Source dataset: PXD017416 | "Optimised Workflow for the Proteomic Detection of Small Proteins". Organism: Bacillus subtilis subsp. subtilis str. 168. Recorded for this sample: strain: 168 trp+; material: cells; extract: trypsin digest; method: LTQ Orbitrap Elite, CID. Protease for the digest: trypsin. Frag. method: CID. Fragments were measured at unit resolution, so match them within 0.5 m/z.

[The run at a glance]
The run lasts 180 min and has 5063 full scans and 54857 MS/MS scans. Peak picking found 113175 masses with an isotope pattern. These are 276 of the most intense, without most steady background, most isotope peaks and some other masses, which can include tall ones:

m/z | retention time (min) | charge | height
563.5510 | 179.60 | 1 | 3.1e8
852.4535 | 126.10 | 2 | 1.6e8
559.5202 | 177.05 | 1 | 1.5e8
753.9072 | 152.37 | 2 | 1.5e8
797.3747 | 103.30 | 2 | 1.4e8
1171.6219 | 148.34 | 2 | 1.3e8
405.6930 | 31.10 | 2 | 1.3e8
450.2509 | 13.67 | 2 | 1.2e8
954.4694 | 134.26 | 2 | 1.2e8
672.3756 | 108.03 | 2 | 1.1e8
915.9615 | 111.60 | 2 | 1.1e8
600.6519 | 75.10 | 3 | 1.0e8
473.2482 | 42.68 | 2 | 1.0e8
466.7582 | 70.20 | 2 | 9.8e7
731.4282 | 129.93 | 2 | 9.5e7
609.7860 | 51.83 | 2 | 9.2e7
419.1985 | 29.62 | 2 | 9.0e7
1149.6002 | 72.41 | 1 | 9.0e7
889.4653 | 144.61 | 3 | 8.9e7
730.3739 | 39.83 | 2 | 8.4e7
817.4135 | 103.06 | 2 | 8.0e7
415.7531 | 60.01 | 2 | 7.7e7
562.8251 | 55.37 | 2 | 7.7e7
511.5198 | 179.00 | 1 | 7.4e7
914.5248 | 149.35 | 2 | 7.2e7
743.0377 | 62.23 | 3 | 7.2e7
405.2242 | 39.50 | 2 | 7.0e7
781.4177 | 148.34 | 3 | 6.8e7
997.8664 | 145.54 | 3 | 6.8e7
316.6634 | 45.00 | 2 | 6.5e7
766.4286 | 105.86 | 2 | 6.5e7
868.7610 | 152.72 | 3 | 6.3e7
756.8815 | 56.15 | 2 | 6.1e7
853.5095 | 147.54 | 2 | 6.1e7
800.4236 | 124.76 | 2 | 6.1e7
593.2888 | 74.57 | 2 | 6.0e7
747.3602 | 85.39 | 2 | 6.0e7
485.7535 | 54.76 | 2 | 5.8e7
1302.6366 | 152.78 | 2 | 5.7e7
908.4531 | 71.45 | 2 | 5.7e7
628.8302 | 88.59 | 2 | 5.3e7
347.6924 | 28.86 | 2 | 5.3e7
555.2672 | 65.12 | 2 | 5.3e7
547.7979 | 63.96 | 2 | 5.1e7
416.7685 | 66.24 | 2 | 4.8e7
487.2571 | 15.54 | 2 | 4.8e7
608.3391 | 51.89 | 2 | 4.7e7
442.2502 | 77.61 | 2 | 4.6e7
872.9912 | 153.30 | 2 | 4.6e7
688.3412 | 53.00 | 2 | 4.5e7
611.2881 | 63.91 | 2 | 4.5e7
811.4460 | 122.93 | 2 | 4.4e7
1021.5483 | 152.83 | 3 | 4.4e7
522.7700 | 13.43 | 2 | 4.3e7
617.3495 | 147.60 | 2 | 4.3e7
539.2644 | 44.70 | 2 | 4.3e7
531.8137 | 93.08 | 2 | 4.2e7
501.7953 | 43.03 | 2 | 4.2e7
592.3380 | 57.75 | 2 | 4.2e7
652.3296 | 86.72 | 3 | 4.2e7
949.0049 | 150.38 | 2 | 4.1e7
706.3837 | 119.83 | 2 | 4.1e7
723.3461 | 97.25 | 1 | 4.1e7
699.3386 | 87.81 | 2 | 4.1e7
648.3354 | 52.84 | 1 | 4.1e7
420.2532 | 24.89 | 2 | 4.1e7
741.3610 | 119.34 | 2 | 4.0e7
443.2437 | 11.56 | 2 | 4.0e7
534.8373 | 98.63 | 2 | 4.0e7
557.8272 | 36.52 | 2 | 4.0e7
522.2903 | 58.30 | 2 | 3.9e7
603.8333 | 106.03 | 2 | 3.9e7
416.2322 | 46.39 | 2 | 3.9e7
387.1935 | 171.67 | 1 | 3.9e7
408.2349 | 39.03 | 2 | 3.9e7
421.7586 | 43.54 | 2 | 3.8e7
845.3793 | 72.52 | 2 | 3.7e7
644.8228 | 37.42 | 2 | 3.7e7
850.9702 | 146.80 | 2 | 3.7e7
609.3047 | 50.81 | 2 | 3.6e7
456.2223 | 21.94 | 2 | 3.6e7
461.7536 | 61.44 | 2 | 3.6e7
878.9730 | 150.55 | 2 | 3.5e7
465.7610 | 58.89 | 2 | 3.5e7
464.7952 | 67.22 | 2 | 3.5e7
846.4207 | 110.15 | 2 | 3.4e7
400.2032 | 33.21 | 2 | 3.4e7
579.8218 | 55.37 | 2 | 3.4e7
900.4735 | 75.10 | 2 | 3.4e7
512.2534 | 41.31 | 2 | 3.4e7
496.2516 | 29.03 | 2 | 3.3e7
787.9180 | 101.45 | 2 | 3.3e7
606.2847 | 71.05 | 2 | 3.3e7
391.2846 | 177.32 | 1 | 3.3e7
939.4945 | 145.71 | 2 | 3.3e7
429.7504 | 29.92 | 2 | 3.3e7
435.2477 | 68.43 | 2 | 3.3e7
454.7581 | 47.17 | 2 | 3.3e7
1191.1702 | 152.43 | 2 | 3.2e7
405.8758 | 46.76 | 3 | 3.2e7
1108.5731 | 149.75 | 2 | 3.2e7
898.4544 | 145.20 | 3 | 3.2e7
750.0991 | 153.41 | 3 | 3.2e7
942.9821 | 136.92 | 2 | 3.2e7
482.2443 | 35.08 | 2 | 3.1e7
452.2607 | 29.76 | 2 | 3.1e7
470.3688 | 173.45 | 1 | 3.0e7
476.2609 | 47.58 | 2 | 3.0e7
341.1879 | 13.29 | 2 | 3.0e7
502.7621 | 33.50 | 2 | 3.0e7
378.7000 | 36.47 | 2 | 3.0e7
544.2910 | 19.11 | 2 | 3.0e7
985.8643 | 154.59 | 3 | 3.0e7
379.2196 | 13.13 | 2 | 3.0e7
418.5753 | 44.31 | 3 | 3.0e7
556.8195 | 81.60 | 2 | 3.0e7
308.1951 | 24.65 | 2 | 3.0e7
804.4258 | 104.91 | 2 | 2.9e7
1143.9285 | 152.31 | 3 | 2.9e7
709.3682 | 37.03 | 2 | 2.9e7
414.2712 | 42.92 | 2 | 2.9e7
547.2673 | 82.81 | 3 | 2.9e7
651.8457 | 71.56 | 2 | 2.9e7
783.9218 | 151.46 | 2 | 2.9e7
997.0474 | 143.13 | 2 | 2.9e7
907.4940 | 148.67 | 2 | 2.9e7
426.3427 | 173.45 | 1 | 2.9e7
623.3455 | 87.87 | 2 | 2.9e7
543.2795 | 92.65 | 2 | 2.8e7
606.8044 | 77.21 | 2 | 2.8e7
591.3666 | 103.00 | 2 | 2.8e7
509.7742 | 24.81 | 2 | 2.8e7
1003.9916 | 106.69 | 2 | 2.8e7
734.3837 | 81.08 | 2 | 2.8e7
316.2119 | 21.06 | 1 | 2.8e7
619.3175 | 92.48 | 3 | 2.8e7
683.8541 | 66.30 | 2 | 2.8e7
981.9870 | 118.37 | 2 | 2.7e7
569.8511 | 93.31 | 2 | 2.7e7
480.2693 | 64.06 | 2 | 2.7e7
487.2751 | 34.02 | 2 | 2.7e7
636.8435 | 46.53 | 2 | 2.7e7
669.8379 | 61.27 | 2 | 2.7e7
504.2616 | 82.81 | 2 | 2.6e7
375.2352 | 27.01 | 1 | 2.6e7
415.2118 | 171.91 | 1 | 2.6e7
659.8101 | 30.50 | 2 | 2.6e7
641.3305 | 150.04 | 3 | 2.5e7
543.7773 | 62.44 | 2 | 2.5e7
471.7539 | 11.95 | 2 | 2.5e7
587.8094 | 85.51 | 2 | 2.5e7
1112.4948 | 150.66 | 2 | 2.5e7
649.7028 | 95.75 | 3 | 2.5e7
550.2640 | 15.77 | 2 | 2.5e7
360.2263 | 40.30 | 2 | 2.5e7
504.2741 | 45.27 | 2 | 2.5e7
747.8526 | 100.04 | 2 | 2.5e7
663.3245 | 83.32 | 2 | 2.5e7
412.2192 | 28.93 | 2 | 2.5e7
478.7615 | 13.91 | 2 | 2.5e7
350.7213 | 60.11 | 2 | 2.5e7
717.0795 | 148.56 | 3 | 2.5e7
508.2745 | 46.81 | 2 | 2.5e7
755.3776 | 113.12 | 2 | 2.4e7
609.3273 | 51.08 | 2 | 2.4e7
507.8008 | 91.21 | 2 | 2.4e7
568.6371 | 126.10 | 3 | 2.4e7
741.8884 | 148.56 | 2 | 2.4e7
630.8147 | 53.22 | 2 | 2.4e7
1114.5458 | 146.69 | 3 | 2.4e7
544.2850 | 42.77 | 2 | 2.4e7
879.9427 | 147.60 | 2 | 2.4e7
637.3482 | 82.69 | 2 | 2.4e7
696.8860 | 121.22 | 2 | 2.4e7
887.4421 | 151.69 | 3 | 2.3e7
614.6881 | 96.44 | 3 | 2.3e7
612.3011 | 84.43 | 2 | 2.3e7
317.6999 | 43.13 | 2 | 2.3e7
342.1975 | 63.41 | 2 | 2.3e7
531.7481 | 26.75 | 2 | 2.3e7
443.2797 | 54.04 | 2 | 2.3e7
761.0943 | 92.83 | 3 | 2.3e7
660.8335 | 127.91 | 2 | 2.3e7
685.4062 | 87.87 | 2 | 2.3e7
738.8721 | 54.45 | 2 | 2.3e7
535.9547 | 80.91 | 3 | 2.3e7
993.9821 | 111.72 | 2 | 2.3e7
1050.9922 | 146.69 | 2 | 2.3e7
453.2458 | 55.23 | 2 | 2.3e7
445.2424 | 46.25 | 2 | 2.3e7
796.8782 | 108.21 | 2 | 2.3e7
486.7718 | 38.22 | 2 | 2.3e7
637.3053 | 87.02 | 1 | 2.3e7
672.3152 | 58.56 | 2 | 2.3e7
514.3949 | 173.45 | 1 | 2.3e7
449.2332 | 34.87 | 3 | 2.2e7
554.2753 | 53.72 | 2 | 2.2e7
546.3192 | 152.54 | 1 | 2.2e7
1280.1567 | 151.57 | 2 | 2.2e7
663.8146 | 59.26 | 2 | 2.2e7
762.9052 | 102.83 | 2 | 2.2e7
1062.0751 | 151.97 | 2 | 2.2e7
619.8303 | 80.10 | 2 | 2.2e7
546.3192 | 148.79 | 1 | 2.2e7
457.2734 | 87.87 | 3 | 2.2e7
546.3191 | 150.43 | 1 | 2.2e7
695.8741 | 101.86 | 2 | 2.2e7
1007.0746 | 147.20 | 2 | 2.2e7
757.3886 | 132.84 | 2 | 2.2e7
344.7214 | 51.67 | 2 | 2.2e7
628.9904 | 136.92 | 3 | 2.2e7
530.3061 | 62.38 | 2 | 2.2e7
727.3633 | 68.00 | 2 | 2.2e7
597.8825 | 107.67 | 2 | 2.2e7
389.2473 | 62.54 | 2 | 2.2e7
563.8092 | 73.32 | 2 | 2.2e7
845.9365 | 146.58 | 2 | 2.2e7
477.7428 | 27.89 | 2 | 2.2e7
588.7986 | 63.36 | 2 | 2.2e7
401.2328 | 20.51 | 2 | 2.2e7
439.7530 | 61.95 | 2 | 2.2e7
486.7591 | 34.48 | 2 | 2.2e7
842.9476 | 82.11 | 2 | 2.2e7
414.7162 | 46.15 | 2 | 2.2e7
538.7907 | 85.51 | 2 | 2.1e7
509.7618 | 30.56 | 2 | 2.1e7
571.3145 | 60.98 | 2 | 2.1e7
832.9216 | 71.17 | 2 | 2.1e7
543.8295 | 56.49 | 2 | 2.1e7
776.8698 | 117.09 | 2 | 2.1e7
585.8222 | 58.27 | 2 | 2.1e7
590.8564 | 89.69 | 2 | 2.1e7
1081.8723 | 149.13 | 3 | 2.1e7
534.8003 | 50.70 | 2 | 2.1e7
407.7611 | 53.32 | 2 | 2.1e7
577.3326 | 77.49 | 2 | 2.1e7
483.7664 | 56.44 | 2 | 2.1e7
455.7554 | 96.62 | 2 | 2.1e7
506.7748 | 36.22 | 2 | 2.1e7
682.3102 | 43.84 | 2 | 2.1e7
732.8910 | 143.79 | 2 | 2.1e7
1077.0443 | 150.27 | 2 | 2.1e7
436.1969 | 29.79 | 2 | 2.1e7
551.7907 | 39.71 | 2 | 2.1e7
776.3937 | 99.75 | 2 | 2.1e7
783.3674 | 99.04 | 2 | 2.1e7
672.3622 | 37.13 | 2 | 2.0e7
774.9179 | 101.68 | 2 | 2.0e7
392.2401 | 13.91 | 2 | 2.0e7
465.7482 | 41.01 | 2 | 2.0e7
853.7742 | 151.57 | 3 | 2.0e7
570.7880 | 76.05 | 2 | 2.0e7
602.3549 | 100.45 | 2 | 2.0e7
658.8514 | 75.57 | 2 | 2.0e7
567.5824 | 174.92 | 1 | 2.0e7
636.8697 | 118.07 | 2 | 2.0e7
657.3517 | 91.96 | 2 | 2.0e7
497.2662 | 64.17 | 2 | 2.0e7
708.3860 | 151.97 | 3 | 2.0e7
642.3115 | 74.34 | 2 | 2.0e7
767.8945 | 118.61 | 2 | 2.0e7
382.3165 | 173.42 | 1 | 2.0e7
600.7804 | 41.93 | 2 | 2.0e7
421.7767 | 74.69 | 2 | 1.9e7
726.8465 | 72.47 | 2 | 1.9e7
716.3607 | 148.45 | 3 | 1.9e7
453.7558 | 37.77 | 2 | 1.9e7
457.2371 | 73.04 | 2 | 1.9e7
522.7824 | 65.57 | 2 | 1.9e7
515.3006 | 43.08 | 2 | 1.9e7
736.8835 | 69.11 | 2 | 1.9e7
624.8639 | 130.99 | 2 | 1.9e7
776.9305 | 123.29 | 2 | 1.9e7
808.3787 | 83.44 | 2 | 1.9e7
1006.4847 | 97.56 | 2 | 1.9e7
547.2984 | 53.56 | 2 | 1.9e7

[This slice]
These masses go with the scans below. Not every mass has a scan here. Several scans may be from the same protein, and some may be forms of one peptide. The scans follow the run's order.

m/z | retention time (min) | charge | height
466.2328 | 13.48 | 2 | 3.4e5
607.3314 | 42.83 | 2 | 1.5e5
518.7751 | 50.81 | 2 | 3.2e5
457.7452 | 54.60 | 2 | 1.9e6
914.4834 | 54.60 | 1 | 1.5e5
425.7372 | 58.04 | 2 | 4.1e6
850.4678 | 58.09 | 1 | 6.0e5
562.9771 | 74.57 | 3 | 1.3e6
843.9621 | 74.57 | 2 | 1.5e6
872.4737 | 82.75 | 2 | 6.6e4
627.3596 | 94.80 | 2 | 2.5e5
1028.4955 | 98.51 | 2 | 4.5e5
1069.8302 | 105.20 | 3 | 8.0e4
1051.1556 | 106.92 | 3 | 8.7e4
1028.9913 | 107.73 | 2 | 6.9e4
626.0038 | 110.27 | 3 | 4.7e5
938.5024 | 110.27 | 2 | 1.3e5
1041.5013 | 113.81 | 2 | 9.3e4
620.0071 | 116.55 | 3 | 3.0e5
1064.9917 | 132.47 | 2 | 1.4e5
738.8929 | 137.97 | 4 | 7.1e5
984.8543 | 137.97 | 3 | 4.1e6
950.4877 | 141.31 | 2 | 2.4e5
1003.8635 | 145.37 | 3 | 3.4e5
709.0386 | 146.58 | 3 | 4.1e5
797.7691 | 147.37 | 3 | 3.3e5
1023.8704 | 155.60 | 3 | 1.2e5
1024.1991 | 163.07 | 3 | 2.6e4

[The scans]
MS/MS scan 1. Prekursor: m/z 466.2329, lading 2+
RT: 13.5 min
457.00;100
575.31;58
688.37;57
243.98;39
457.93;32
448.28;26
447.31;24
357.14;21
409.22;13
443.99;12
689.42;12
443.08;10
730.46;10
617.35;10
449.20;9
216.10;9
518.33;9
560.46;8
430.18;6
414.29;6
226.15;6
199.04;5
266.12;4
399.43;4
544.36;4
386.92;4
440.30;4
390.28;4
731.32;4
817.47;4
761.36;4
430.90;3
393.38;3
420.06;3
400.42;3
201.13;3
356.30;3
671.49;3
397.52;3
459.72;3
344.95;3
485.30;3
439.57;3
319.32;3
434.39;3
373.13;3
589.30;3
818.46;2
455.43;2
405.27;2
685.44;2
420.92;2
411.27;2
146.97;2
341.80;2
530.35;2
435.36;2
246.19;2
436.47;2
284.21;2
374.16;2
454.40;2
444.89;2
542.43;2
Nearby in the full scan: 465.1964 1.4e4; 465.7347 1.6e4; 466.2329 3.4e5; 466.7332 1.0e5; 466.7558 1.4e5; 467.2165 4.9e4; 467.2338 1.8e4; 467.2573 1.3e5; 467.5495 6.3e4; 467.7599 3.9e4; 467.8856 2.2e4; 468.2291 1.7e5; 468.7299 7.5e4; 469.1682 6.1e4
Best candidate: [+57.0215]-GEIGAGTNR
Estimated probability: 85%
From: Phosphoglucomutase (pgcA, P18159)
Matched peaks: 216.10 (a2), 226.15 (b2-H2O), 243.98 (b2), 357.14 (b3), 390.28 (y3), 409.22 (y8++), 414.29 (b4), 430.18 (y4-NH3), 447.31 (y4), 457.00 (parent-H2O++), 485.30 (b5), 518.33 (y5), 575.31 (y6), 688.37 (y7), 689.42 (y7 isotope), 817.47 (y8), 818.46 (y8 isotope)

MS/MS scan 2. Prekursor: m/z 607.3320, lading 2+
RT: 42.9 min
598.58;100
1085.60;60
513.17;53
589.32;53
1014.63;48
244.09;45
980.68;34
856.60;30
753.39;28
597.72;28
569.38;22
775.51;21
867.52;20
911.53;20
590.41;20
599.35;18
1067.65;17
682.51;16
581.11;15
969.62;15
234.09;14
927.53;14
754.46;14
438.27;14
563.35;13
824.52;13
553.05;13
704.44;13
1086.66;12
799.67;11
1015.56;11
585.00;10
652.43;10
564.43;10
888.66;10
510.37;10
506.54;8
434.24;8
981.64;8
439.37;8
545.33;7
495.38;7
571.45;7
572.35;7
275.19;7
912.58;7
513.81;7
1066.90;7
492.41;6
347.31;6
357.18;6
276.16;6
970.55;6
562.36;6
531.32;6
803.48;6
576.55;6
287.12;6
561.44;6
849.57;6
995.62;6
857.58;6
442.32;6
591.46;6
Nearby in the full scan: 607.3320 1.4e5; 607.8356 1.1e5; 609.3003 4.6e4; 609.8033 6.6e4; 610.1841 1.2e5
Best candidate: KASAGFAAYISK
Estimated probability: 99%
From: Phosphoglucomutase (pgcA, P18159)
Matched peaks: 234.09 (y2), 287.12 (b3), 347.31 (y3), 492.41 (y4-H2O), 510.37 (y4), 545.33 (b6-NH3), 562.36 (b6), 563.35 (y5-H2O), 598.58 (parent-H2O++), 652.43 (y6), 704.44 (b8), 849.57 (b9-H2O), 856.60 (y8), 857.58 (y8 isotope), 867.52 (b9), 927.53 (y9), 980.68 (b10), 981.64 (b10 isotope), 1014.63 (y10), 1015.56 (y10 isotope), 1067.65 (b11), 1085.60 (y11), 1086.66 (y11 isotope)

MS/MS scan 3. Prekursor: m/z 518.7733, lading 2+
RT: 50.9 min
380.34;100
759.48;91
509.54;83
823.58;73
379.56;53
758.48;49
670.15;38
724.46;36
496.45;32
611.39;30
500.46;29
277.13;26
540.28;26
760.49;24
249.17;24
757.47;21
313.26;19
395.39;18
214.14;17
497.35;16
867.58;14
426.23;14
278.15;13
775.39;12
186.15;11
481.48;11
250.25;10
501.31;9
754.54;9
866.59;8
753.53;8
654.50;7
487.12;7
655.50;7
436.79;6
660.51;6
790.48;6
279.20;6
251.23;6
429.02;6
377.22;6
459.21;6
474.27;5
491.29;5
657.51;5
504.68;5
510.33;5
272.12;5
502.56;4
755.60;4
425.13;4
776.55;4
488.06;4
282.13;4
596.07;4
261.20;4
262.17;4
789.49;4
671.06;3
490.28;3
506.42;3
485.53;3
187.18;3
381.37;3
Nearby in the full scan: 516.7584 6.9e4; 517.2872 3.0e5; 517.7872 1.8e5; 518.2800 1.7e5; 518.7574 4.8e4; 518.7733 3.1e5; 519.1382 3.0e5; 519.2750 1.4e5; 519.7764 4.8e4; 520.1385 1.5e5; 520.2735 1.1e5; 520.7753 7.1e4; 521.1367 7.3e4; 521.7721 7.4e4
Best candidate: [+57.0215]-GVVIAYDSR
Estimated probability: 50%
From: Phosphoglucomutase (pgcA, P18159), if the peptide is right
Matched peaks: 186.15 (a2), 214.14 (b2), 313.26 (b3), 377.22 (y3), 426.23 (b4), 497.35 (b5), 509.54 (parent-H2O++), 540.28 (y4), 611.39 (y5), 660.51 (b6), 724.46 (y6), 757.47 (b7-H2O), 775.39 (b7), 776.55 (b7 isotope), 823.58 (y7)

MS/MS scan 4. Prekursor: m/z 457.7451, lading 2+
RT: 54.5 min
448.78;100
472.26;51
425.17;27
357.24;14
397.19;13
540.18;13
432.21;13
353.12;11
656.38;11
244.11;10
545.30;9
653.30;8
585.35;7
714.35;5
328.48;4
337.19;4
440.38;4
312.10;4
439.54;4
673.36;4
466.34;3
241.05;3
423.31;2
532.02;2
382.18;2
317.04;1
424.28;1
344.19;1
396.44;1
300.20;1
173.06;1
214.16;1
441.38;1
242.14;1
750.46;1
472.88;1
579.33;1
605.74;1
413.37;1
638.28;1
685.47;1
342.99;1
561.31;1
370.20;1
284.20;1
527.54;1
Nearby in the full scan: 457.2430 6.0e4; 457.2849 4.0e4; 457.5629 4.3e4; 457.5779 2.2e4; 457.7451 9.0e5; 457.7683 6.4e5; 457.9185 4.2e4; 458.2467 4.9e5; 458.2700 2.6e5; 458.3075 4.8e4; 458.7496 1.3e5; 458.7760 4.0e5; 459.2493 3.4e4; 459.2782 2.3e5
Best candidate: EEAIDLPK
Estimated probability: 99%
From: Phosphoglucomutase (pgcA, P18159)
Matched peaks: 241.05 (b2-H2O), 244.11 (y2), 312.10 (b3-H2O), 357.24 (y3), 425.17 (b4-H2O), 448.78 (parent-H2O++), 472.26 (y4), 540.18 (b5-H2O), 585.35 (y5), 653.30 (b6-H2O), 656.38 (y6)

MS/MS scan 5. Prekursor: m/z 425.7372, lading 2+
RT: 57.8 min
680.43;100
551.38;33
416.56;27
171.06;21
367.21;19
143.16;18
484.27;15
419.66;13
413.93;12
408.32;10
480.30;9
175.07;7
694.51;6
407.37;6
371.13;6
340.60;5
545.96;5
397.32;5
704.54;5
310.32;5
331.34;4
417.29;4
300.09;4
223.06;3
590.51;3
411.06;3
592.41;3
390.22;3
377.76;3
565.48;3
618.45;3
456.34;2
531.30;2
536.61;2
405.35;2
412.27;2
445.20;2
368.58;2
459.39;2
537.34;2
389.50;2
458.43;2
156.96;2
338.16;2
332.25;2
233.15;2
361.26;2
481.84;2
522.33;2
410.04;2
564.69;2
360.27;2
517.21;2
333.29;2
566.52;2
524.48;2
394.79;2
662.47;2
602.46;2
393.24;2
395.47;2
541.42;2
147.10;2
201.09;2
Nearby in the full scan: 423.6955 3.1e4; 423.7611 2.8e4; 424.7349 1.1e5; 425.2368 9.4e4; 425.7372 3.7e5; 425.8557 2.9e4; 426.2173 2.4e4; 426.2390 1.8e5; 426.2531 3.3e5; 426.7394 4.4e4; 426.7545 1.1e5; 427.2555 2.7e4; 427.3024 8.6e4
Best candidate: GLEALGYK
Estimated probability: 99%
From: Phosphoglucomutase (pgcA, P18159)
Matched peaks: 143.16 (a2), 147.10 (y1), 171.06 (b2), 300.09 (b3), 310.32 (y2), 367.21 (y3), 371.13 (b4), 416.56 (parent-H2O++), 480.30 (y4), 484.27 (b5), 551.38 (y5), 680.43 (y6)

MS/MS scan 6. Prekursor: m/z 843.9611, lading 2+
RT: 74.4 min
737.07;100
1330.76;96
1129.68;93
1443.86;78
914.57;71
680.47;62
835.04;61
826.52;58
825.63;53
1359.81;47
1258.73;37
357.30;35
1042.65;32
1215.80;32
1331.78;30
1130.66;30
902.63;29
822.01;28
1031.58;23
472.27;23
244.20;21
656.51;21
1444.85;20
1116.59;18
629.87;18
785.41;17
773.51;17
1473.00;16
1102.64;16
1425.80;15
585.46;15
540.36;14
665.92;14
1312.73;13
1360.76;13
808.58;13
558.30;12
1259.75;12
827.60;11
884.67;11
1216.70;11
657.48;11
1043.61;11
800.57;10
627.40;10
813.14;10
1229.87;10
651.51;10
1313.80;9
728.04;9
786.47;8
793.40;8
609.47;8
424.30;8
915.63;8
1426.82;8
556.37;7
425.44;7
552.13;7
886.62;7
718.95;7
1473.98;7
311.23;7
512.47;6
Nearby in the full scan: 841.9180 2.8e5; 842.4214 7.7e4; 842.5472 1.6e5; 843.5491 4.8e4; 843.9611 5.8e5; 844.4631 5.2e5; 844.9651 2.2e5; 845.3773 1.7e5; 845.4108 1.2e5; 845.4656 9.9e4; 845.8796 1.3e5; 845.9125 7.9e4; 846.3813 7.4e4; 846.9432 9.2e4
Against scan 4, this peptide measures about 772.43 Da heavier. Shared peaks include that scan's y2, y3, y4, y5 and y6.
Best candidate: TLLTESKEEAIDLPK
Estimated probability: 99%
From: Phosphoglucomutase (pgcA, P18159)
Matched peaks: 244.20 (y2), 311.23 (b3-NH3), 357.30 (y3), 472.27 (y4), 540.36 (b5-H2O), 552.13 (b10++), 556.37 (y10-H2O++), 558.30 (b5), 585.46 (y5), 627.40 (b6-H2O), 629.87 (y11++), 656.51 (y6), 657.48 (y6 isotope), 665.92 (b12++), 680.47 (y12++), 737.07 (y13++), 773.51 (b7), 785.41 (y7), 786.47 (y7 isotope), 835.04 (parent-H2O++), 902.63 (b8), 914.57 (y8), 915.63 (y8 isotope), 1031.58 (b9), 1042.65 (y9), 1043.61 (y9 isotope), 1102.64 (b10), 1129.68 (y10), 1130.66 (y10 isotope), 1215.80 (b11), 1216.70 (b11 isotope), 1258.73 (y11), 1259.75 (y11 isotope), 1312.73 (b12-H2O), 1313.80 (b12-H2O isotope), 1330.76 (b12), 1331.78 (b12 isotope), 1359.81 (y12), 1360.76 (y12 isotope), 1425.80 (b13-H2O), 1443.86 (b13), 1444.85 (b13 isotope), 1473.00 (y13), 1473.98 (y13 isotope)

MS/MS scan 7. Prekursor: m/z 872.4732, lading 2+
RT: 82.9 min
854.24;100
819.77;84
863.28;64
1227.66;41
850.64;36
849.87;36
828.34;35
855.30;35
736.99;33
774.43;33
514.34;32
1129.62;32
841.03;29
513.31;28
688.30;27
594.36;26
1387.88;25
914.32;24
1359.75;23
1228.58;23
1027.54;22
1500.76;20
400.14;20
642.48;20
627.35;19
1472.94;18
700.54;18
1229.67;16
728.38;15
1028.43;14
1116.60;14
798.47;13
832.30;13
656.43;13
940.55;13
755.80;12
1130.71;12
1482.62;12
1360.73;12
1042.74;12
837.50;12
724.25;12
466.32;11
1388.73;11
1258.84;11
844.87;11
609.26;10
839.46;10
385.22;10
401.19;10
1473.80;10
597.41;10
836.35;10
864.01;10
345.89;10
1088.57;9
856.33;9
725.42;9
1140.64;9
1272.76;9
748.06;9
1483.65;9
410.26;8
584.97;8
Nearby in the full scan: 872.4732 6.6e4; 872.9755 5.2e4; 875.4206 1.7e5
Relative to scan 6, the neutral mass is about 57.02 Da heavier. The peaks in common include that scan's y6, y9, y10, y12, y13 and y13++. Shifted by that mass: scan 6's b9 to 1088.57, b11 to 1272.76, b13 to 1500.76.
Best candidate: [+57.0215]-TLLTESKEEAIDLPK
Estimated probability: 60%
From: Phosphoglucomutase (pgcA, P18159), if the peptide is right
Matched peaks: 385.22 (b3), 597.41 (b5-H2O), 656.43 (y6), 736.99 (y13++), 863.28 (parent-H2O++), 1042.74 (y9), 1088.57 (b9), 1129.62 (y10), 1130.71 (y10 isotope), 1272.76 (b11), 1359.75 (y12), 1360.73 (y12 isotope), 1472.94 (y13), 1473.80 (y13 isotope), 1500.76 (b13)

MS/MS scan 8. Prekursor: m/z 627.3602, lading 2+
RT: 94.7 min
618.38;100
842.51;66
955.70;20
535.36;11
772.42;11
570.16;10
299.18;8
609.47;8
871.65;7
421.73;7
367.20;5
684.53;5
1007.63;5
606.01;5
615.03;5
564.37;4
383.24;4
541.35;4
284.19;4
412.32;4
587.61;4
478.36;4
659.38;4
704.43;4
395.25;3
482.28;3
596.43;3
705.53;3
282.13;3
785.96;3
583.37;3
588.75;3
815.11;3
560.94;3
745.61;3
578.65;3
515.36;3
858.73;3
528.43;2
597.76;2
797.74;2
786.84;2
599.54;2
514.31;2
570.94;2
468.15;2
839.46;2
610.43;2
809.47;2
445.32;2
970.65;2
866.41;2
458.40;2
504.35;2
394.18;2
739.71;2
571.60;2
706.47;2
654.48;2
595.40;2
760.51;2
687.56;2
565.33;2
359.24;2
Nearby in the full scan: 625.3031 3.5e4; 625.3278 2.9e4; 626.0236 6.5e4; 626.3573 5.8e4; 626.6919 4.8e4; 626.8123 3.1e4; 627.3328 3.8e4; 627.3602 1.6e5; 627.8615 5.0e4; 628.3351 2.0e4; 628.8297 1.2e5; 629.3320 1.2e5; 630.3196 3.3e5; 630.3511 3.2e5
Best candidate: QGILPDN[+0.9840]GVVLK
Estimated probability: 95%
From: Phosphoglucomutase (pgcA, P18159)
Matched peaks: 282.13 (b3-NH3), 299.18 (b3), 395.25 (b4-NH3), 412.32 (b4), 458.40 (y4), 515.36 (y5), 618.38 (parent-H2O++), 842.51 (y8), 955.70 (y9)

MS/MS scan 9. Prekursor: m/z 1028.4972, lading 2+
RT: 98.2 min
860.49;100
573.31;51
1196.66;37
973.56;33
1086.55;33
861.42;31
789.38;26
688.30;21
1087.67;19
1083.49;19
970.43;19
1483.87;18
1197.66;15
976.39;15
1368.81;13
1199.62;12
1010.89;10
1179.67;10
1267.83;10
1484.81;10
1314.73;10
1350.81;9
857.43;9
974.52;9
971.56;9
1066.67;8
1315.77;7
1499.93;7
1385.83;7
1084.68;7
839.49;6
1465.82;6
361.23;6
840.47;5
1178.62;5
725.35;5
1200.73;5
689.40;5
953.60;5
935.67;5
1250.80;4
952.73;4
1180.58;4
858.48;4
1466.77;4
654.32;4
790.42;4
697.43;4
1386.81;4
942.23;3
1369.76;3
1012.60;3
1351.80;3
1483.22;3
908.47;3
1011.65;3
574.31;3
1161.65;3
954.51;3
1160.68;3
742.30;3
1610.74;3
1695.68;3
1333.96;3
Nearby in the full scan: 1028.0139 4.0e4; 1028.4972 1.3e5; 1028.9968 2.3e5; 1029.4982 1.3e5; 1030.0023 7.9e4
Best candidate: LGEEQNADILIATDPDADR
Estimated probability: 99%
From: Phosphoglucomutase (pgcA, P18159)
Matched peaks: 361.23 (y3), 573.31 (y5), 574.31 (y5 isotope), 654.32 (b6-NH3), 688.30 (y6), 689.40 (y6 isotope), 725.35 (b7-NH3), 742.30 (b7), 789.38 (y7), 790.42 (y7 isotope), 839.49 (b8-H2O), 857.43 (b8), 858.48 (b8 isotope), 860.49 (y8), 861.42 (y8 isotope), 953.60 (b9-NH3), 954.51 (b9-NH3 isotope), 970.43 (b9), 971.56 (b9 isotope), 973.56 (y9), 974.52 (y9 isotope), 1066.67 (b10-NH3), 1083.49 (b10), 1084.68 (b10 isotope), 1086.55 (y10), 1087.67 (y10 isotope), 1178.62 (b11-H2O), 1179.67 (b11-NH3), 1180.58 (b11-NH3 isotope), 1196.66 (b11), 1197.66 (b11 isotope), 1199.62 (y11), 1200.73 (y11 isotope), 1250.80 (b12-NH3), 1267.83 (b12), 1314.73 (y12), 1315.77 (y12 isotope), 1350.81 (b13-H2O), 1368.81 (b13), 1369.76 (b13 isotope), 1385.83 (y13), 1386.81 (y13 isotope), 1465.82 (b14-H2O), 1483.87 (b14), 1484.81 (b14 isotope), 1499.93 (y14), 1610.74 (y15-NH3), 1695.68 (b16)

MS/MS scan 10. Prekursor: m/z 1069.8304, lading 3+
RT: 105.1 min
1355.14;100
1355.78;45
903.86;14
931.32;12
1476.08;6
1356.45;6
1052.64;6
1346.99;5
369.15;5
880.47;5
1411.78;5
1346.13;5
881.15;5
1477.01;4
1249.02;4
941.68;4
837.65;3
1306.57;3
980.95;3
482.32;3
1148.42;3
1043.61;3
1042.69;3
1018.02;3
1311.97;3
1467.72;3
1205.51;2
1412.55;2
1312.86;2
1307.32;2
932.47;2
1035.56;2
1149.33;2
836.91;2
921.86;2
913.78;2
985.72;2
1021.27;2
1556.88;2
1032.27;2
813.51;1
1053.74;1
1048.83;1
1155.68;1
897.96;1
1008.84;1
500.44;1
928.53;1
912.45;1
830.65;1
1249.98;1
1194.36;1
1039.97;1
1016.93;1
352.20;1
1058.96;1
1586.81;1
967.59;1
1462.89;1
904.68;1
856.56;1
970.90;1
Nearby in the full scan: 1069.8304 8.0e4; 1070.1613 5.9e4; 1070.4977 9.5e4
Best candidate: EQELPDSNFSTVTSPNPEEH[+57.0215]AAFEYAIK
Estimated probability: 20%
Other possibilities: EQELPDSNFSTVTSPNPEE[+57.0215]HAAFEYAIK (prob. 5%); EQELPDSNFSTVTSPNPE[+57.0215]EHAAFEYAIK (prob. 5%)
From: Phosphoglucomutase (pgcA, P18159), if the peptide is right
Matched peaks for the first candidate: 369.15 (b3-H2O), 482.32 (b4-H2O), 880.47 (y15++), 903.86 (y24+++), 931.32 (y16++), 980.95 (y17++), 1306.57 (y23++), 1476.08 (y26++)

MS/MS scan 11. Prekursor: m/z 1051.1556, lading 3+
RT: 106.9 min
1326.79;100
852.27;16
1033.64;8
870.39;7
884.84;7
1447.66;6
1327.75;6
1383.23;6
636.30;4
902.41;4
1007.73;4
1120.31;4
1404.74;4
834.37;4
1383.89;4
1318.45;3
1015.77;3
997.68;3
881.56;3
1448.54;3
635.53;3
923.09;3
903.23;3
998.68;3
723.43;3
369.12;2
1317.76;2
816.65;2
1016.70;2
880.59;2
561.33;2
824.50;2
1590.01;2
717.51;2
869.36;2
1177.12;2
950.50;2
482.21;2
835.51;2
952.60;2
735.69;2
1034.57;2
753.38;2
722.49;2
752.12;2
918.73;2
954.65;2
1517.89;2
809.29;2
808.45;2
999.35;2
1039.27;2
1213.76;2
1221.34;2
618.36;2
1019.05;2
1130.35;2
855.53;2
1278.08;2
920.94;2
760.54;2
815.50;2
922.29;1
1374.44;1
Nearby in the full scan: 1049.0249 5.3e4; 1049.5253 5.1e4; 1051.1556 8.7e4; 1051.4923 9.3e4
Best candidate: EQELPDSNFSTVTSPN[+0.9840]PEEHAAFEYAIK
Estimated probability: 60%
Other possibilities: EQELPDSN[+0.9840]FSTVTSPNPEEHAAFEYAIK (prob. 20%)
From: Phosphoglucomutase (pgcA, P18159), if the peptide is right
Matched peaks for the first candidate: 369.12 (b3-H2O), 482.21 (b4-H2O), 824.50 (y7-NH3), 852.27 (y15++), 884.84 (y24+++), 923.09 (b17++), 952.60 (y17++), 1177.12 (y21++), 1326.79 (y24++), 1383.23 (y25++), 1404.74 (y12), 1447.66 (y26++)

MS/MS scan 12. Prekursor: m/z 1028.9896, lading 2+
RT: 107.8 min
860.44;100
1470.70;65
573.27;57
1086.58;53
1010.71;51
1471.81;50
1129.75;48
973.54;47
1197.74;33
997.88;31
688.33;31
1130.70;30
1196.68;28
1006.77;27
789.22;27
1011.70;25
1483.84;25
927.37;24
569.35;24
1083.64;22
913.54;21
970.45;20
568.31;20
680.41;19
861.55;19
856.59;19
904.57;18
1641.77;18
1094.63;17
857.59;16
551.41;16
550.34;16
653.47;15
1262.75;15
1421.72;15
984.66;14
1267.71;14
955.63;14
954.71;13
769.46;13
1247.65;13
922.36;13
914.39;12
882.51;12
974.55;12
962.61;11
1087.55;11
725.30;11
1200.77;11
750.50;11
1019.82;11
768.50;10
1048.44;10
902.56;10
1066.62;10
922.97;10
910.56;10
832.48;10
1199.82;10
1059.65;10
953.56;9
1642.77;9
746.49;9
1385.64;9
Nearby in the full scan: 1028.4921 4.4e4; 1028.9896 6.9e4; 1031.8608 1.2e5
Best candidate: LGEEQNADILIATDPDADR isolated at M+1
Estimated probability: 90%
From: Phosphoglucomutase (pgcA, P18159)
Matched peaks: 573.27 (y5), 688.33 (y6), 725.30 (b7-NH3), 750.50 (y14++), 860.44 (y8), 861.55 (y8 isotope), 953.56 (b9-NH3), 970.45 (b9), 973.54 (y9), 974.55 (y9 isotope), 1019.82 (parent-H2O++), 1066.62 (b10-NH3), 1083.64 (b10), 1086.58 (y10), 1087.55 (y10 isotope), 1196.68 (b11), 1199.82 (y11), 1267.71 (b12), 1385.64 (y13), 1483.84 (b14)

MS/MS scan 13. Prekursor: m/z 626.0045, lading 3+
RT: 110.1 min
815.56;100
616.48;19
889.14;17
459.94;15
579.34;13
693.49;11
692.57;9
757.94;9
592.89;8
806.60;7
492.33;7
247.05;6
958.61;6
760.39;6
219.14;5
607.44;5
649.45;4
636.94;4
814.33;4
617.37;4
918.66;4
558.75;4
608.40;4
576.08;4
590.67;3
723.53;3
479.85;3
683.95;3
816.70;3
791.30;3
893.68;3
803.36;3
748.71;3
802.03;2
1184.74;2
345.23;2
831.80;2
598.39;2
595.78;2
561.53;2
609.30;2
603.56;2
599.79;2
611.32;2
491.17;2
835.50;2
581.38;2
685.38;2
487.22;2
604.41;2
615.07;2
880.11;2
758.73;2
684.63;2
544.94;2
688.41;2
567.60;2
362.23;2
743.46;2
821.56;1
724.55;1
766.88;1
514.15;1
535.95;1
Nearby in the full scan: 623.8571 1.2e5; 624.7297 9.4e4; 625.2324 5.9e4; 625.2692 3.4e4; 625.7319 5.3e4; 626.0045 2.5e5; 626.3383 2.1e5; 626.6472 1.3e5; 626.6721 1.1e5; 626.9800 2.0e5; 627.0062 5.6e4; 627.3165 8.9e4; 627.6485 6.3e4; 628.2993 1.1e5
Best candidate: VFDELRPTPELSFAVR
Estimated probability: 99%
From: Phosphoglucomutase (pgcA, P18159)
Matched peaks: 219.14 (a2), 345.23 (y3), 459.94 (y8++), 479.85 (b8++), 492.33 (y4), 558.75 (y10++), 579.34 (y5), 592.89 (b10++), 636.94 (y11++), 649.45 (b11++), 683.95 (b12-H2O++), 692.57 (y6), 760.39 (b6), 802.03 (b14++), 806.60 (y14-H2O++), 815.56 (y14++), 889.14 (y15++), 918.66 (y8), 958.61 (b8), 1184.74 (b10)

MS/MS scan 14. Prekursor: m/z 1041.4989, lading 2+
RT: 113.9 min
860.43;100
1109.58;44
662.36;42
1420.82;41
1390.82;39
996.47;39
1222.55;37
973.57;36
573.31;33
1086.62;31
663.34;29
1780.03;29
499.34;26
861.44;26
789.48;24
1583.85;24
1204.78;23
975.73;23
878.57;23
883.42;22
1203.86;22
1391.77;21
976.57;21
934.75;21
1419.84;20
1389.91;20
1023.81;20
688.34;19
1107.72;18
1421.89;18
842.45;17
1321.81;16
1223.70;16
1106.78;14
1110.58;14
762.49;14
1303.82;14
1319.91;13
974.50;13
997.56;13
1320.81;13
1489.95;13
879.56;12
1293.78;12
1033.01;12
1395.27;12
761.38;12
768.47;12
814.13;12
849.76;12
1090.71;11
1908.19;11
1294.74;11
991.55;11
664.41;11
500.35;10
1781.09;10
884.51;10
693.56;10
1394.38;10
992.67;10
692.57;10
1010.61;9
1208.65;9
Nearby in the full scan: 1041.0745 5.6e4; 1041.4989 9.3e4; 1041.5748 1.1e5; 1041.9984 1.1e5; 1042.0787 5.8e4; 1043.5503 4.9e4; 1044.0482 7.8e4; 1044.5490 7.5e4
Compared with scan 9, the neutral mass is about 26.00 Da heavier. Shared peaks include that scan's y5, y6, y7, y8, y9 and y10. Shifted by that mass: that scan's b7 to 768.47, b8 to 883.42, b9 to 996.47, b10 to 1109.58, b11 to 1222.55.
Best candidate: [+26.0157]-LGEEQNADILIATDPDADR
Estimated probability: 90%
From: Phosphoglucomutase (pgcA, P18159)
Matched peaks: 573.31 (y5), 688.34 (y6), 693.56 (y13++), 768.47 (b7), 789.48 (y7), 842.45 (y8-H2O), 860.43 (y8), 861.44 (y8 isotope), 883.42 (b8), 884.51 (b8 isotope), 973.57 (y9), 974.50 (y9 isotope), 996.47 (b9), 997.56 (b9 isotope), 1086.62 (y10), 1109.58 (b10), 1110.58 (b10 isotope), 1222.55 (b11), 1223.70 (b11 isotope), 1293.78 (b12), 1294.74 (b12 isotope)

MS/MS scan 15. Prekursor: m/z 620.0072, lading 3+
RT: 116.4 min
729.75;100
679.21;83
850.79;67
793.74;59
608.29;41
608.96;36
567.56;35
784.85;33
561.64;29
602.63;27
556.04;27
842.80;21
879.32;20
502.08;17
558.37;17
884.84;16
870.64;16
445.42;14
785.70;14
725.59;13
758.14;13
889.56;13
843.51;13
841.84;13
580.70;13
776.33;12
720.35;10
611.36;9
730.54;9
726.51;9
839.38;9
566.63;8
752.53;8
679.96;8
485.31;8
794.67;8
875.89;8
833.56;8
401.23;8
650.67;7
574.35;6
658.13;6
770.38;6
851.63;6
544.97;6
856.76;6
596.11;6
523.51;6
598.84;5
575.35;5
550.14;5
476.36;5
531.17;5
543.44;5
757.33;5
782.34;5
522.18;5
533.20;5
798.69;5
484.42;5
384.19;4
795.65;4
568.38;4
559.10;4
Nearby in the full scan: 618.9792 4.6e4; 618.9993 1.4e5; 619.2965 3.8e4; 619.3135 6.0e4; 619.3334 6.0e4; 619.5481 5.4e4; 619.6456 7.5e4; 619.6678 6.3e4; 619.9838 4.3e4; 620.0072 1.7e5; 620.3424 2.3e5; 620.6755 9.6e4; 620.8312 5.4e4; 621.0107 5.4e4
Best candidate: TGNQTGALLLHYLLSEK
Estimated probability: 99%
From: Phosphoglucomutase (pgcA, P18159)
Matched peaks: 384.19 (b4-NH3), 401.23 (b4), 445.42 (y7++), 485.31 (b10++ or b5-NH3), 502.08 (y8++ or b5), 558.37 (y9++), 559.10 (b6), 567.56 (y15+++), 679.21 (y12++), 729.75 (y13++), 752.53 (y6), 793.74 (y14++), 850.79 (y15++), 879.32 (y16++), 889.56 (y7)

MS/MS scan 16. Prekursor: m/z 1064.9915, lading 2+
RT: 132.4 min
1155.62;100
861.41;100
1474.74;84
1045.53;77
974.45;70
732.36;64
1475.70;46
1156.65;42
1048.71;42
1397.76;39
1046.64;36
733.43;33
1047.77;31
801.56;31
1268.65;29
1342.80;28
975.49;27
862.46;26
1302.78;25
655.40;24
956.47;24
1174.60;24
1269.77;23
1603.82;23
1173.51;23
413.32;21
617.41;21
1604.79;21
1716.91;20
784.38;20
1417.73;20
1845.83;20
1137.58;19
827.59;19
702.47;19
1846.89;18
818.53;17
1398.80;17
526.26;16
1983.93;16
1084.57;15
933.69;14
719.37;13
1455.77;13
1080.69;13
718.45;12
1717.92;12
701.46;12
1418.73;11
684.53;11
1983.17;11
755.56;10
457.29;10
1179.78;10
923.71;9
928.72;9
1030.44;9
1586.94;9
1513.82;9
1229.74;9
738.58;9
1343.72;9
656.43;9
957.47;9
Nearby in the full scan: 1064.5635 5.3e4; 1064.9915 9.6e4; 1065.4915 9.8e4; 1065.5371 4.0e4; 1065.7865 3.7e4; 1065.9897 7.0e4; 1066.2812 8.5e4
Best candidate: [+57.0215]-LIELEGDEQALEDC[+57.0215]FYK
Estimated probability: 75%
From: Phosphoglucomutase (pgcA, P18159), if the peptide is right
Matched peaks: 413.32 (b3), 457.29 (y3), 526.26 (b4), 617.41 (y4), 655.40 (b5), 656.43 (b5 isotope), 684.53 (a6), 732.36 (y5), 733.43 (y5 isotope), 827.59 (b7), 861.41 (y6), 862.46 (y6 isotope), 923.71 (y15++), 956.47 (b8), 974.45 (y7), 975.49 (y7 isotope), 1045.53 (y8), 1046.64 (y8 isotope), 1084.57 (b9), 1137.58 (b10-H2O), 1155.62 (b10), 1156.65 (b10 isotope), 1173.51 (y9), 1268.65 (b11), 1269.77 (b11 isotope), 1397.76 (b12), 1398.80 (b12 isotope), 1417.73 (y11), 1418.73 (y11 isotope), 1474.74 (y12), 1475.70 (y12 isotope), 1603.82 (y13), 1604.79 (y13 isotope), 1716.91 (y14), 1717.92 (y14 isotope), 1845.83 (y15), 1846.89 (y15 isotope)

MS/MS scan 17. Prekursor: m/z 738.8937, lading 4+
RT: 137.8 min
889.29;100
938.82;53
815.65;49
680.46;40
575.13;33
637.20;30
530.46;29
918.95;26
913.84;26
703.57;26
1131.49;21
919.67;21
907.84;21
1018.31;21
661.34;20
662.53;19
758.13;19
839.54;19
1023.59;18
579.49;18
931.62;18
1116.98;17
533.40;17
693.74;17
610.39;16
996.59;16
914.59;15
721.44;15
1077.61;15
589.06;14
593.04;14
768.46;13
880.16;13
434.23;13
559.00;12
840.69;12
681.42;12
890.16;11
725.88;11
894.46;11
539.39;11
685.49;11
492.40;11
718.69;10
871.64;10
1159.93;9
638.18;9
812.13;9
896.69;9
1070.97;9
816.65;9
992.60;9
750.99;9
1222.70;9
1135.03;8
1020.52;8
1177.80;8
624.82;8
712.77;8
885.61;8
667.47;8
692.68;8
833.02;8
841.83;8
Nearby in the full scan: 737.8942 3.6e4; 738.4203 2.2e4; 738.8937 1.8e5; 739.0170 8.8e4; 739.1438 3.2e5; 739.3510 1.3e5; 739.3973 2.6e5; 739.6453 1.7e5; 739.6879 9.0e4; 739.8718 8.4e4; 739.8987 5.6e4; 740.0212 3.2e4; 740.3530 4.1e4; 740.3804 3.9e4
Relative to scan 13, the neutral mass is about 1076.55 Da heavier. Shared peaks include scan 13's y4, y5, y6, y8, y11++, y14++ and y15++. Shifted by that mass, divided by the ion's charge: scan 13's b8++ to 1018.31 (b18++ here), b10++ to 1131.49 (b20++ here).
Best candidate: TLATQGIQTYVFDELRPTPELSFAVR
Estimated probability: 99%
From: Phosphoglucomutase (pgcA, P18159)
Matched peaks: 492.40 (y4), 579.49 (y5), 637.20 (y11++), 667.47 (b7-H2O), 692.68 (y6), 758.13 (y13++), 815.65 (y14++), 889.29 (y15++), 896.69 (b9-H2O), 918.95 (y8), 938.82 (y16++), 1018.31 (b18++), 1020.52 (y17++), 1070.97 (y18++), 1116.98 (y10), 1131.49 (b20++), 1135.03 (y19++), 1159.93 (b11-NH3)

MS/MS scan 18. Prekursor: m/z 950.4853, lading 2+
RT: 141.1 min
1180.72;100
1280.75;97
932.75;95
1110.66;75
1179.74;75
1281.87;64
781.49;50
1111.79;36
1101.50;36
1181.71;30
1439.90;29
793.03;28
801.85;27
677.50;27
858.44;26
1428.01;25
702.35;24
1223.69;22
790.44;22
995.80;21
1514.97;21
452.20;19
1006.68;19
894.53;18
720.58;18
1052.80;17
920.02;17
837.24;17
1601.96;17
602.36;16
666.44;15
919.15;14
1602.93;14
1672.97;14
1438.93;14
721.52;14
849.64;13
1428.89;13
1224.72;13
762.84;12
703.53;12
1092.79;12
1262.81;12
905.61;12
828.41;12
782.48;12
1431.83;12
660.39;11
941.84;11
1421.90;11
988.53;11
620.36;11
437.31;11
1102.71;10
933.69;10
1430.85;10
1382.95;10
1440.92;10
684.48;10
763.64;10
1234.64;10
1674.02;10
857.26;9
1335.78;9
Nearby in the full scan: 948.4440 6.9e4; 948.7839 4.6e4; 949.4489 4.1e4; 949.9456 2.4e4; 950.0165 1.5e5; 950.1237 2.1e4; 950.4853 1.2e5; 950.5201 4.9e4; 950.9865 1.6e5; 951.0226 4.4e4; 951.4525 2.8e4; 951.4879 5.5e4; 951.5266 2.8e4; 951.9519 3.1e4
Best candidate: [+57.0215]-AVASSFGLDTIDTLTGFK
Estimated probability: 55%
From: Phosphoglucomutase (pgcA, P18159), if the peptide is right
Matched peaks: 452.20 (y4), 602.36 (b6-H2O), 620.36 (b6), 666.44 (y6), 677.50 (b7), 781.49 (y7), 782.48 (y7 isotope), 790.44 (b8), 837.24 (y16++), 894.53 (y8), 905.61 (b9), 941.84 (parent-H2O++), 988.53 (b10-H2O), 995.80 (y9), 1006.68 (b10), 1101.50 (b11-H2O), 1110.66 (y10), 1111.79 (y10 isotope), 1223.69 (y11), 1224.72 (y11 isotope), 1234.64 (b12), 1262.81 (y12-H2O), 1280.75 (y12), 1281.87 (y12 isotope), 1335.78 (b13), 1428.01 (y13), 1428.89 (y13 isotope), 1430.85 (b14-H2O), 1514.97 (y14), 1601.96 (y15), 1602.93 (y15 isotope), 1672.97 (y16), 1674.02 (y16 isotope)

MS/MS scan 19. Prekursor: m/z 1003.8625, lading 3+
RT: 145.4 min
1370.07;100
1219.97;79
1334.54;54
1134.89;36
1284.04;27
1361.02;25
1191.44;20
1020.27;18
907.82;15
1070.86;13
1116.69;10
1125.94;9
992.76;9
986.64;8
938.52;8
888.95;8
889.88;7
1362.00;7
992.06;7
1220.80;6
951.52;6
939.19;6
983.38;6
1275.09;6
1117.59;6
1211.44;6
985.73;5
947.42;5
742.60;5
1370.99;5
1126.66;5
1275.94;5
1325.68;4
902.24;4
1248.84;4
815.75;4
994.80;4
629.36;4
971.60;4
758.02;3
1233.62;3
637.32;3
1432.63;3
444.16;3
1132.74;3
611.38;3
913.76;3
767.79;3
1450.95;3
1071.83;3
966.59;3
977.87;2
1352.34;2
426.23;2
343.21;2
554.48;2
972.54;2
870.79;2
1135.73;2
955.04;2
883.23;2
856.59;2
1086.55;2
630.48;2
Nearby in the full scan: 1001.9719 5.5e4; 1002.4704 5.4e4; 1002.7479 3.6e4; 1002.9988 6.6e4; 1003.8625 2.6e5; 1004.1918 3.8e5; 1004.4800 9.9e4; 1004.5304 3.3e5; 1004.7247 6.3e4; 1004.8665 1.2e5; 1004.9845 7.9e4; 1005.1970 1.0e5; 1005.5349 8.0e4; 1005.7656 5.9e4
Relative to scan 17, this peptide measures about 57.02 Da heavier. Recurring here: that scan's y10, y13++, y15++, y17++, y18++ and y19++.
Best candidate: [+57.0215]-TLATQGIQTYVFDELRPTPELSFAVR
Estimated probability: 75%
From: Phosphoglucomutase (pgcA, P18159), if the peptide is right
Matched peaks: 343.21 (b3), 426.23 (b4-H2O), 444.16 (b4), 611.38 (b6-H2O), 629.36 (b6), 630.48 (b6 isotope), 742.60 (b7), 758.02 (y13++), 888.95 (y15++), 907.82 (y24-H2O+++ or y24-NH3+++), 938.52 (y16++ or b16-H2O++), 971.60 (b9), 972.54 (b9 isotope), 1020.27 (y17++), 1070.86 (y18++), 1116.69 (y10), 1125.94 (y19-H2O++ or y19-NH3++), 1134.89 (y19++), 1191.44 (y20++), 1219.97 (y21++), 1233.62 (b11), 1284.04 (y22++), 1334.54 (y23++), 1361.02 (y24-H2O++ or y24-NH3++), 1370.07 (y24++)

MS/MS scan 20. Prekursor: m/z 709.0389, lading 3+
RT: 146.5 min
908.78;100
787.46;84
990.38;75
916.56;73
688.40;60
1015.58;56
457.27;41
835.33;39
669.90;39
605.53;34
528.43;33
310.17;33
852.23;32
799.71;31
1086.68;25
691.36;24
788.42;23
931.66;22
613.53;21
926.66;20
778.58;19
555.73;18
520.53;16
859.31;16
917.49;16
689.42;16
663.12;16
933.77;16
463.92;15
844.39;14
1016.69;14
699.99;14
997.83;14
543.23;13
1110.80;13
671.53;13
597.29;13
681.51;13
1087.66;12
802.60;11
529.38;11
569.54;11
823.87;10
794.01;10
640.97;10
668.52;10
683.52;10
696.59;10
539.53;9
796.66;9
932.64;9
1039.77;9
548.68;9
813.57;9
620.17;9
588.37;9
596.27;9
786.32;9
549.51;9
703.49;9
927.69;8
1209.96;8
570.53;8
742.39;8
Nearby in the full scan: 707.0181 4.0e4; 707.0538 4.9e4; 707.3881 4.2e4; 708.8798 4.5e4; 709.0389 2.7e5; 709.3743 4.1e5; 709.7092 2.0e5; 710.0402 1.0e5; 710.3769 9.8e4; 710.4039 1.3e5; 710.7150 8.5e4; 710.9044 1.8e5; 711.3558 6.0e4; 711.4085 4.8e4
Best candidate: DKDAIQAALLAVEVC[+57.0215]AFYK
Estimated probability: 99%
From: Phosphoglucomutase (pgcA, P18159)
Matched peaks: 310.17 (y2), 457.27 (y3), 463.92 (b9++), 520.53 (b10++), 528.43 (y4), 529.38 (y4 isotope), 543.23 (b5), 605.53 (b12++), 669.90 (b13++), 671.53 (b6), 688.40 (y5), 689.42 (y5 isotope), 703.49 (parent-H2O+++), 742.39 (b7), 787.46 (y6), 788.42 (y6 isotope), 799.71 (b15++), 813.57 (b8), 835.33 (b16++), 908.78 (b17++), 916.56 (y7), 917.49 (y7 isotope), 926.66 (b9), 927.69 (b9 isotope), 990.38 (b18++), 1015.58 (y8), 1016.69 (y8 isotope), 1039.77 (b10), 1086.68 (y9), 1087.66 (y9 isotope), 1110.80 (b11), 1209.96 (b12)

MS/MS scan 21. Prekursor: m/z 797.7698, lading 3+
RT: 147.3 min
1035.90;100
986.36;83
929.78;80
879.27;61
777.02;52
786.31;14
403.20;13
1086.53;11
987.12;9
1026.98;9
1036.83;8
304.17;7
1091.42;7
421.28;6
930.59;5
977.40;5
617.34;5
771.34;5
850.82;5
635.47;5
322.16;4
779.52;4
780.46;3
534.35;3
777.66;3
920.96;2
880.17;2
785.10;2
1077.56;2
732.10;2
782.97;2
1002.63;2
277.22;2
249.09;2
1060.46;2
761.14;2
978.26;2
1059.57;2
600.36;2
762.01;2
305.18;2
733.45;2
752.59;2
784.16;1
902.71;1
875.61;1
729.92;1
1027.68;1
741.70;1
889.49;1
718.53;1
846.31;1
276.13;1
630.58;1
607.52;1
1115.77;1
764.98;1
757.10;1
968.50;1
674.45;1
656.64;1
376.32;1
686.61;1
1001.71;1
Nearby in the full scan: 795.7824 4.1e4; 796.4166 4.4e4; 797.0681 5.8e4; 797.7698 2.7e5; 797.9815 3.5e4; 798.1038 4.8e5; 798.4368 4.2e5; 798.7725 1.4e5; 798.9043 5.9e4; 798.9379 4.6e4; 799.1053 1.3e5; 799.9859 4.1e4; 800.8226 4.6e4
Best candidate: [+57.0215]-YTVLTGNQTGALLLHYLLSEK
Estimated probability: 85%
From: Phosphoglucomutase (pgcA, P18159)
Matched peaks: 304.17 (b2-H2O), 322.16 (b2), 403.20 (b3-H2O), 421.28 (b3), 534.35 (b4), 617.34 (b5-H2O), 635.47 (b5), 850.82 (y15++), 879.27 (y16++), 929.78 (y17++), 986.36 (y18++), 1002.63 (y8), 1026.98 (y19-H2O++ or y19-NH3++), 1035.90 (y19++), 1086.53 (y20++)

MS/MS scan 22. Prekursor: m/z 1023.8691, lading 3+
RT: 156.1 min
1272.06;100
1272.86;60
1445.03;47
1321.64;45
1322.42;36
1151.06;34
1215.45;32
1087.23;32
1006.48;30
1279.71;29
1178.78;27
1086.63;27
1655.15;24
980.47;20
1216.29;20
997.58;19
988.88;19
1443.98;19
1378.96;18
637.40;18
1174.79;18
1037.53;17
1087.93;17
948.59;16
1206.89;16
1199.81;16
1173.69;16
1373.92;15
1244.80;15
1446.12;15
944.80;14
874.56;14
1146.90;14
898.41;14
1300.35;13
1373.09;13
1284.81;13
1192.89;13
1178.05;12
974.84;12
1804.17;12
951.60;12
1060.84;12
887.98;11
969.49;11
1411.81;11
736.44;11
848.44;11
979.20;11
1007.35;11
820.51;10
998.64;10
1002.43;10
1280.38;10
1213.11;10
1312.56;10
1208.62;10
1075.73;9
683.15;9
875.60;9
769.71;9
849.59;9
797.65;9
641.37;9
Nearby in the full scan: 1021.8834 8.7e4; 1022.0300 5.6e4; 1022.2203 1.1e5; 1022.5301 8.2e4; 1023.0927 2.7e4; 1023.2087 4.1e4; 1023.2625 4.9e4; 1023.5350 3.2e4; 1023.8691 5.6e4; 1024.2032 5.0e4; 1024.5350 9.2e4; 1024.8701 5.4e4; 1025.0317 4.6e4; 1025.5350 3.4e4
Best candidate: EADIVIEQVNAIENELTITVDEENKLK
Estimated probability: 90%
From: Phosphoglucomutase (pgcA, P18159)
Matched peaks: 641.37 (b6), 848.44 (y22+++), 887.98 (y15++), 898.41 (b8), 944.80 (y16++), 980.47 (b9-NH3 or y17++), 997.58 (b9), 998.64 (b9 isotope), 1037.53 (y18++), 1075.73 (y9), 1086.63 (y19++), 1151.06 (y20++), 1215.45 (y21++), 1272.06 (y22++), 1284.81 (b23++), 1321.64 (y23++)

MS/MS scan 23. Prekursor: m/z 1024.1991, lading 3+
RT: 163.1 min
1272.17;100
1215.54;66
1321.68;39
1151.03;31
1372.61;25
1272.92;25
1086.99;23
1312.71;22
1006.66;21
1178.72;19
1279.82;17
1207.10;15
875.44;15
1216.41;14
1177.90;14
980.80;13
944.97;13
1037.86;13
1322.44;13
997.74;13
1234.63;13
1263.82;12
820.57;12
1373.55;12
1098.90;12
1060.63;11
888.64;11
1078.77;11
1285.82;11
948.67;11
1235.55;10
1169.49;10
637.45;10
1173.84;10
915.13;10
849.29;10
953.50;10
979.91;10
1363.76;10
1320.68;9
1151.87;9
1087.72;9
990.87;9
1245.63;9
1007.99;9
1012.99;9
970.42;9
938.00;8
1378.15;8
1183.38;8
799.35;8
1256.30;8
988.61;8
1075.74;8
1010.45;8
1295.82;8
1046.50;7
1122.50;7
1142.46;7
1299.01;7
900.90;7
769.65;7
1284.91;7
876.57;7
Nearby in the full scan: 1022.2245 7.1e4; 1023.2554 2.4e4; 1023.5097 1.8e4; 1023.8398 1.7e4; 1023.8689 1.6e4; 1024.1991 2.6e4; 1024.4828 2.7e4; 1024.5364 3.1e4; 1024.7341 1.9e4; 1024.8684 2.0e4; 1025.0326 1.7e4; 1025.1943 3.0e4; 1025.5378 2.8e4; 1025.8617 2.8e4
Compared with scan 22, this peptide measures about 0.99 Da heavier. Recurring here: that scan's y9, y16++, y18++, y19++, y20++, y21++, y22++ and y23++.
Best candidate: EADIVIEQVNAIEN[+0.9840]ELTITVDEENKLK
Estimated probability: 60%
Other possibilities: EADIVIEQVNAIENELTITVDEEN[+0.9840]KLK (prob. 10%); EADIVIEQVN[+0.9840]AIENELTITVDEENKLK (prob. 10%)
From: Phosphoglucomutase (pgcA, P18159), if the peptide is right
Matched peaks for the first candidate: 875.44 (y7), 876.57 (y7 isotope), 888.64 (y15++), 944.97 (y16++), 980.80 (y17++), 1037.86 (y18++), 1075.74 (y9), 1086.99 (y19++), 1098.90 (b20++), 1151.03 (y20++), 1215.54 (y21++), 1272.17 (y22++), 1295.82 (b12), 1321.68 (y23++), 1378.15 (y24++)

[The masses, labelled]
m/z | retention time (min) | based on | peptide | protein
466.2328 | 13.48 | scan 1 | [+57.0215]-GEIGAGTNR | pgcA
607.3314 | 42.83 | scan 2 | KASAGFAAYISK | pgcA
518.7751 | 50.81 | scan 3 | [+57.0215]-GVVIAYDSR (uncertain) | pgcA, if the peptide is right
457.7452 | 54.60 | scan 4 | EEAIDLPK | pgcA
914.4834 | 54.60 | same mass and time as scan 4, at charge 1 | EEAIDLPK | pgcA
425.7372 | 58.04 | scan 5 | GLEALGYK | pgcA
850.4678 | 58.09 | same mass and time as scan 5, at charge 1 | GLEALGYK | pgcA
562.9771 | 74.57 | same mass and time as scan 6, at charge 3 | TLLTESKEEAIDLPK | pgcA
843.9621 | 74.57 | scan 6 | TLLTESKEEAIDLPK | pgcA
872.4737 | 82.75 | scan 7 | [+57.0215]-TLLTESKEEAIDLPK (uncertain) | pgcA, if the peptide is right
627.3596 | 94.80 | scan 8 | QGILPDN[+0.9840]GVVLK | pgcA
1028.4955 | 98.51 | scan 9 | LGEEQNADILIATDPDADR | pgcA
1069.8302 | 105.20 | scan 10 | EQELPDSNFSTVTSPNPEEH[+57.0215]AAFEYAIK (only a guess) | pgcA, if the peptide is right
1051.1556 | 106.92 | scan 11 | EQELPDSNFSTVTSPN[+0.9840]PEEHAAFEYAIK (uncertain) | pgcA, if the peptide is right
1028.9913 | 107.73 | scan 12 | LGEEQNADILIATDPDADR isolated at M+1 | pgcA
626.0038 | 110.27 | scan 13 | VFDELRPTPELSFAVR | pgcA
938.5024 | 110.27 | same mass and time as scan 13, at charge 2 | VFDELRPTPELSFAVR | pgcA
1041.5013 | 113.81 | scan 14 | [+26.0157]-LGEEQNADILIATDPDADR | pgcA
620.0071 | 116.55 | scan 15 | TGNQTGALLLHYLLSEK | pgcA
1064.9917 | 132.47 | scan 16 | [+57.0215]-LIELEGDEQALEDC[+57.0215]FYK (uncertain) | pgcA, if the peptide is right
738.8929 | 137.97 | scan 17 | TLATQGIQTYVFDELRPTPELSFAVR | pgcA
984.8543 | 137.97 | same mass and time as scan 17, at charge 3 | TLATQGIQTYVFDELRPTPELSFAVR | pgcA
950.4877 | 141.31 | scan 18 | [+57.0215]-AVASSFGLDTIDTLTGFK (uncertain) | pgcA, if the peptide is right
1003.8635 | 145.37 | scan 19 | [+57.0215]-TLATQGIQTYVFDELRPTPELSFAVR (uncertain) | pgcA, if the peptide is right
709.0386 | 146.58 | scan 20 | DKDAIQAALLAVEVC[+57.0215]AFYK | pgcA
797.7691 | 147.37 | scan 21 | [+57.0215]-YTVLTGNQTGALLLHYLLSEK | pgcA
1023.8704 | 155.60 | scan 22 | EADIVIEQVNAIENELTITVDEENKLK | pgcA
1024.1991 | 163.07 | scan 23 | EADIVIEQVNAIEN[+0.9840]ELTITVDEENKLK (uncertain) | pgcA, if the peptide is right

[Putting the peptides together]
- Scans 1, 2, 4, 5, 6, 8, 9, 12, 13, 14, 15, 17, 20, 21 and 22: 13 peptides of Phosphoglucomutase (pgcA, P18159). These scans cover residues 51-59, 67-78, 108-133, 169-195, 248-255, 290-308, 320-340, 343-354, 416-434 and 504-518 of its 581 residues. Scans 3, 7, 10, 11, 16, 18, 19 and 23 may belong here too.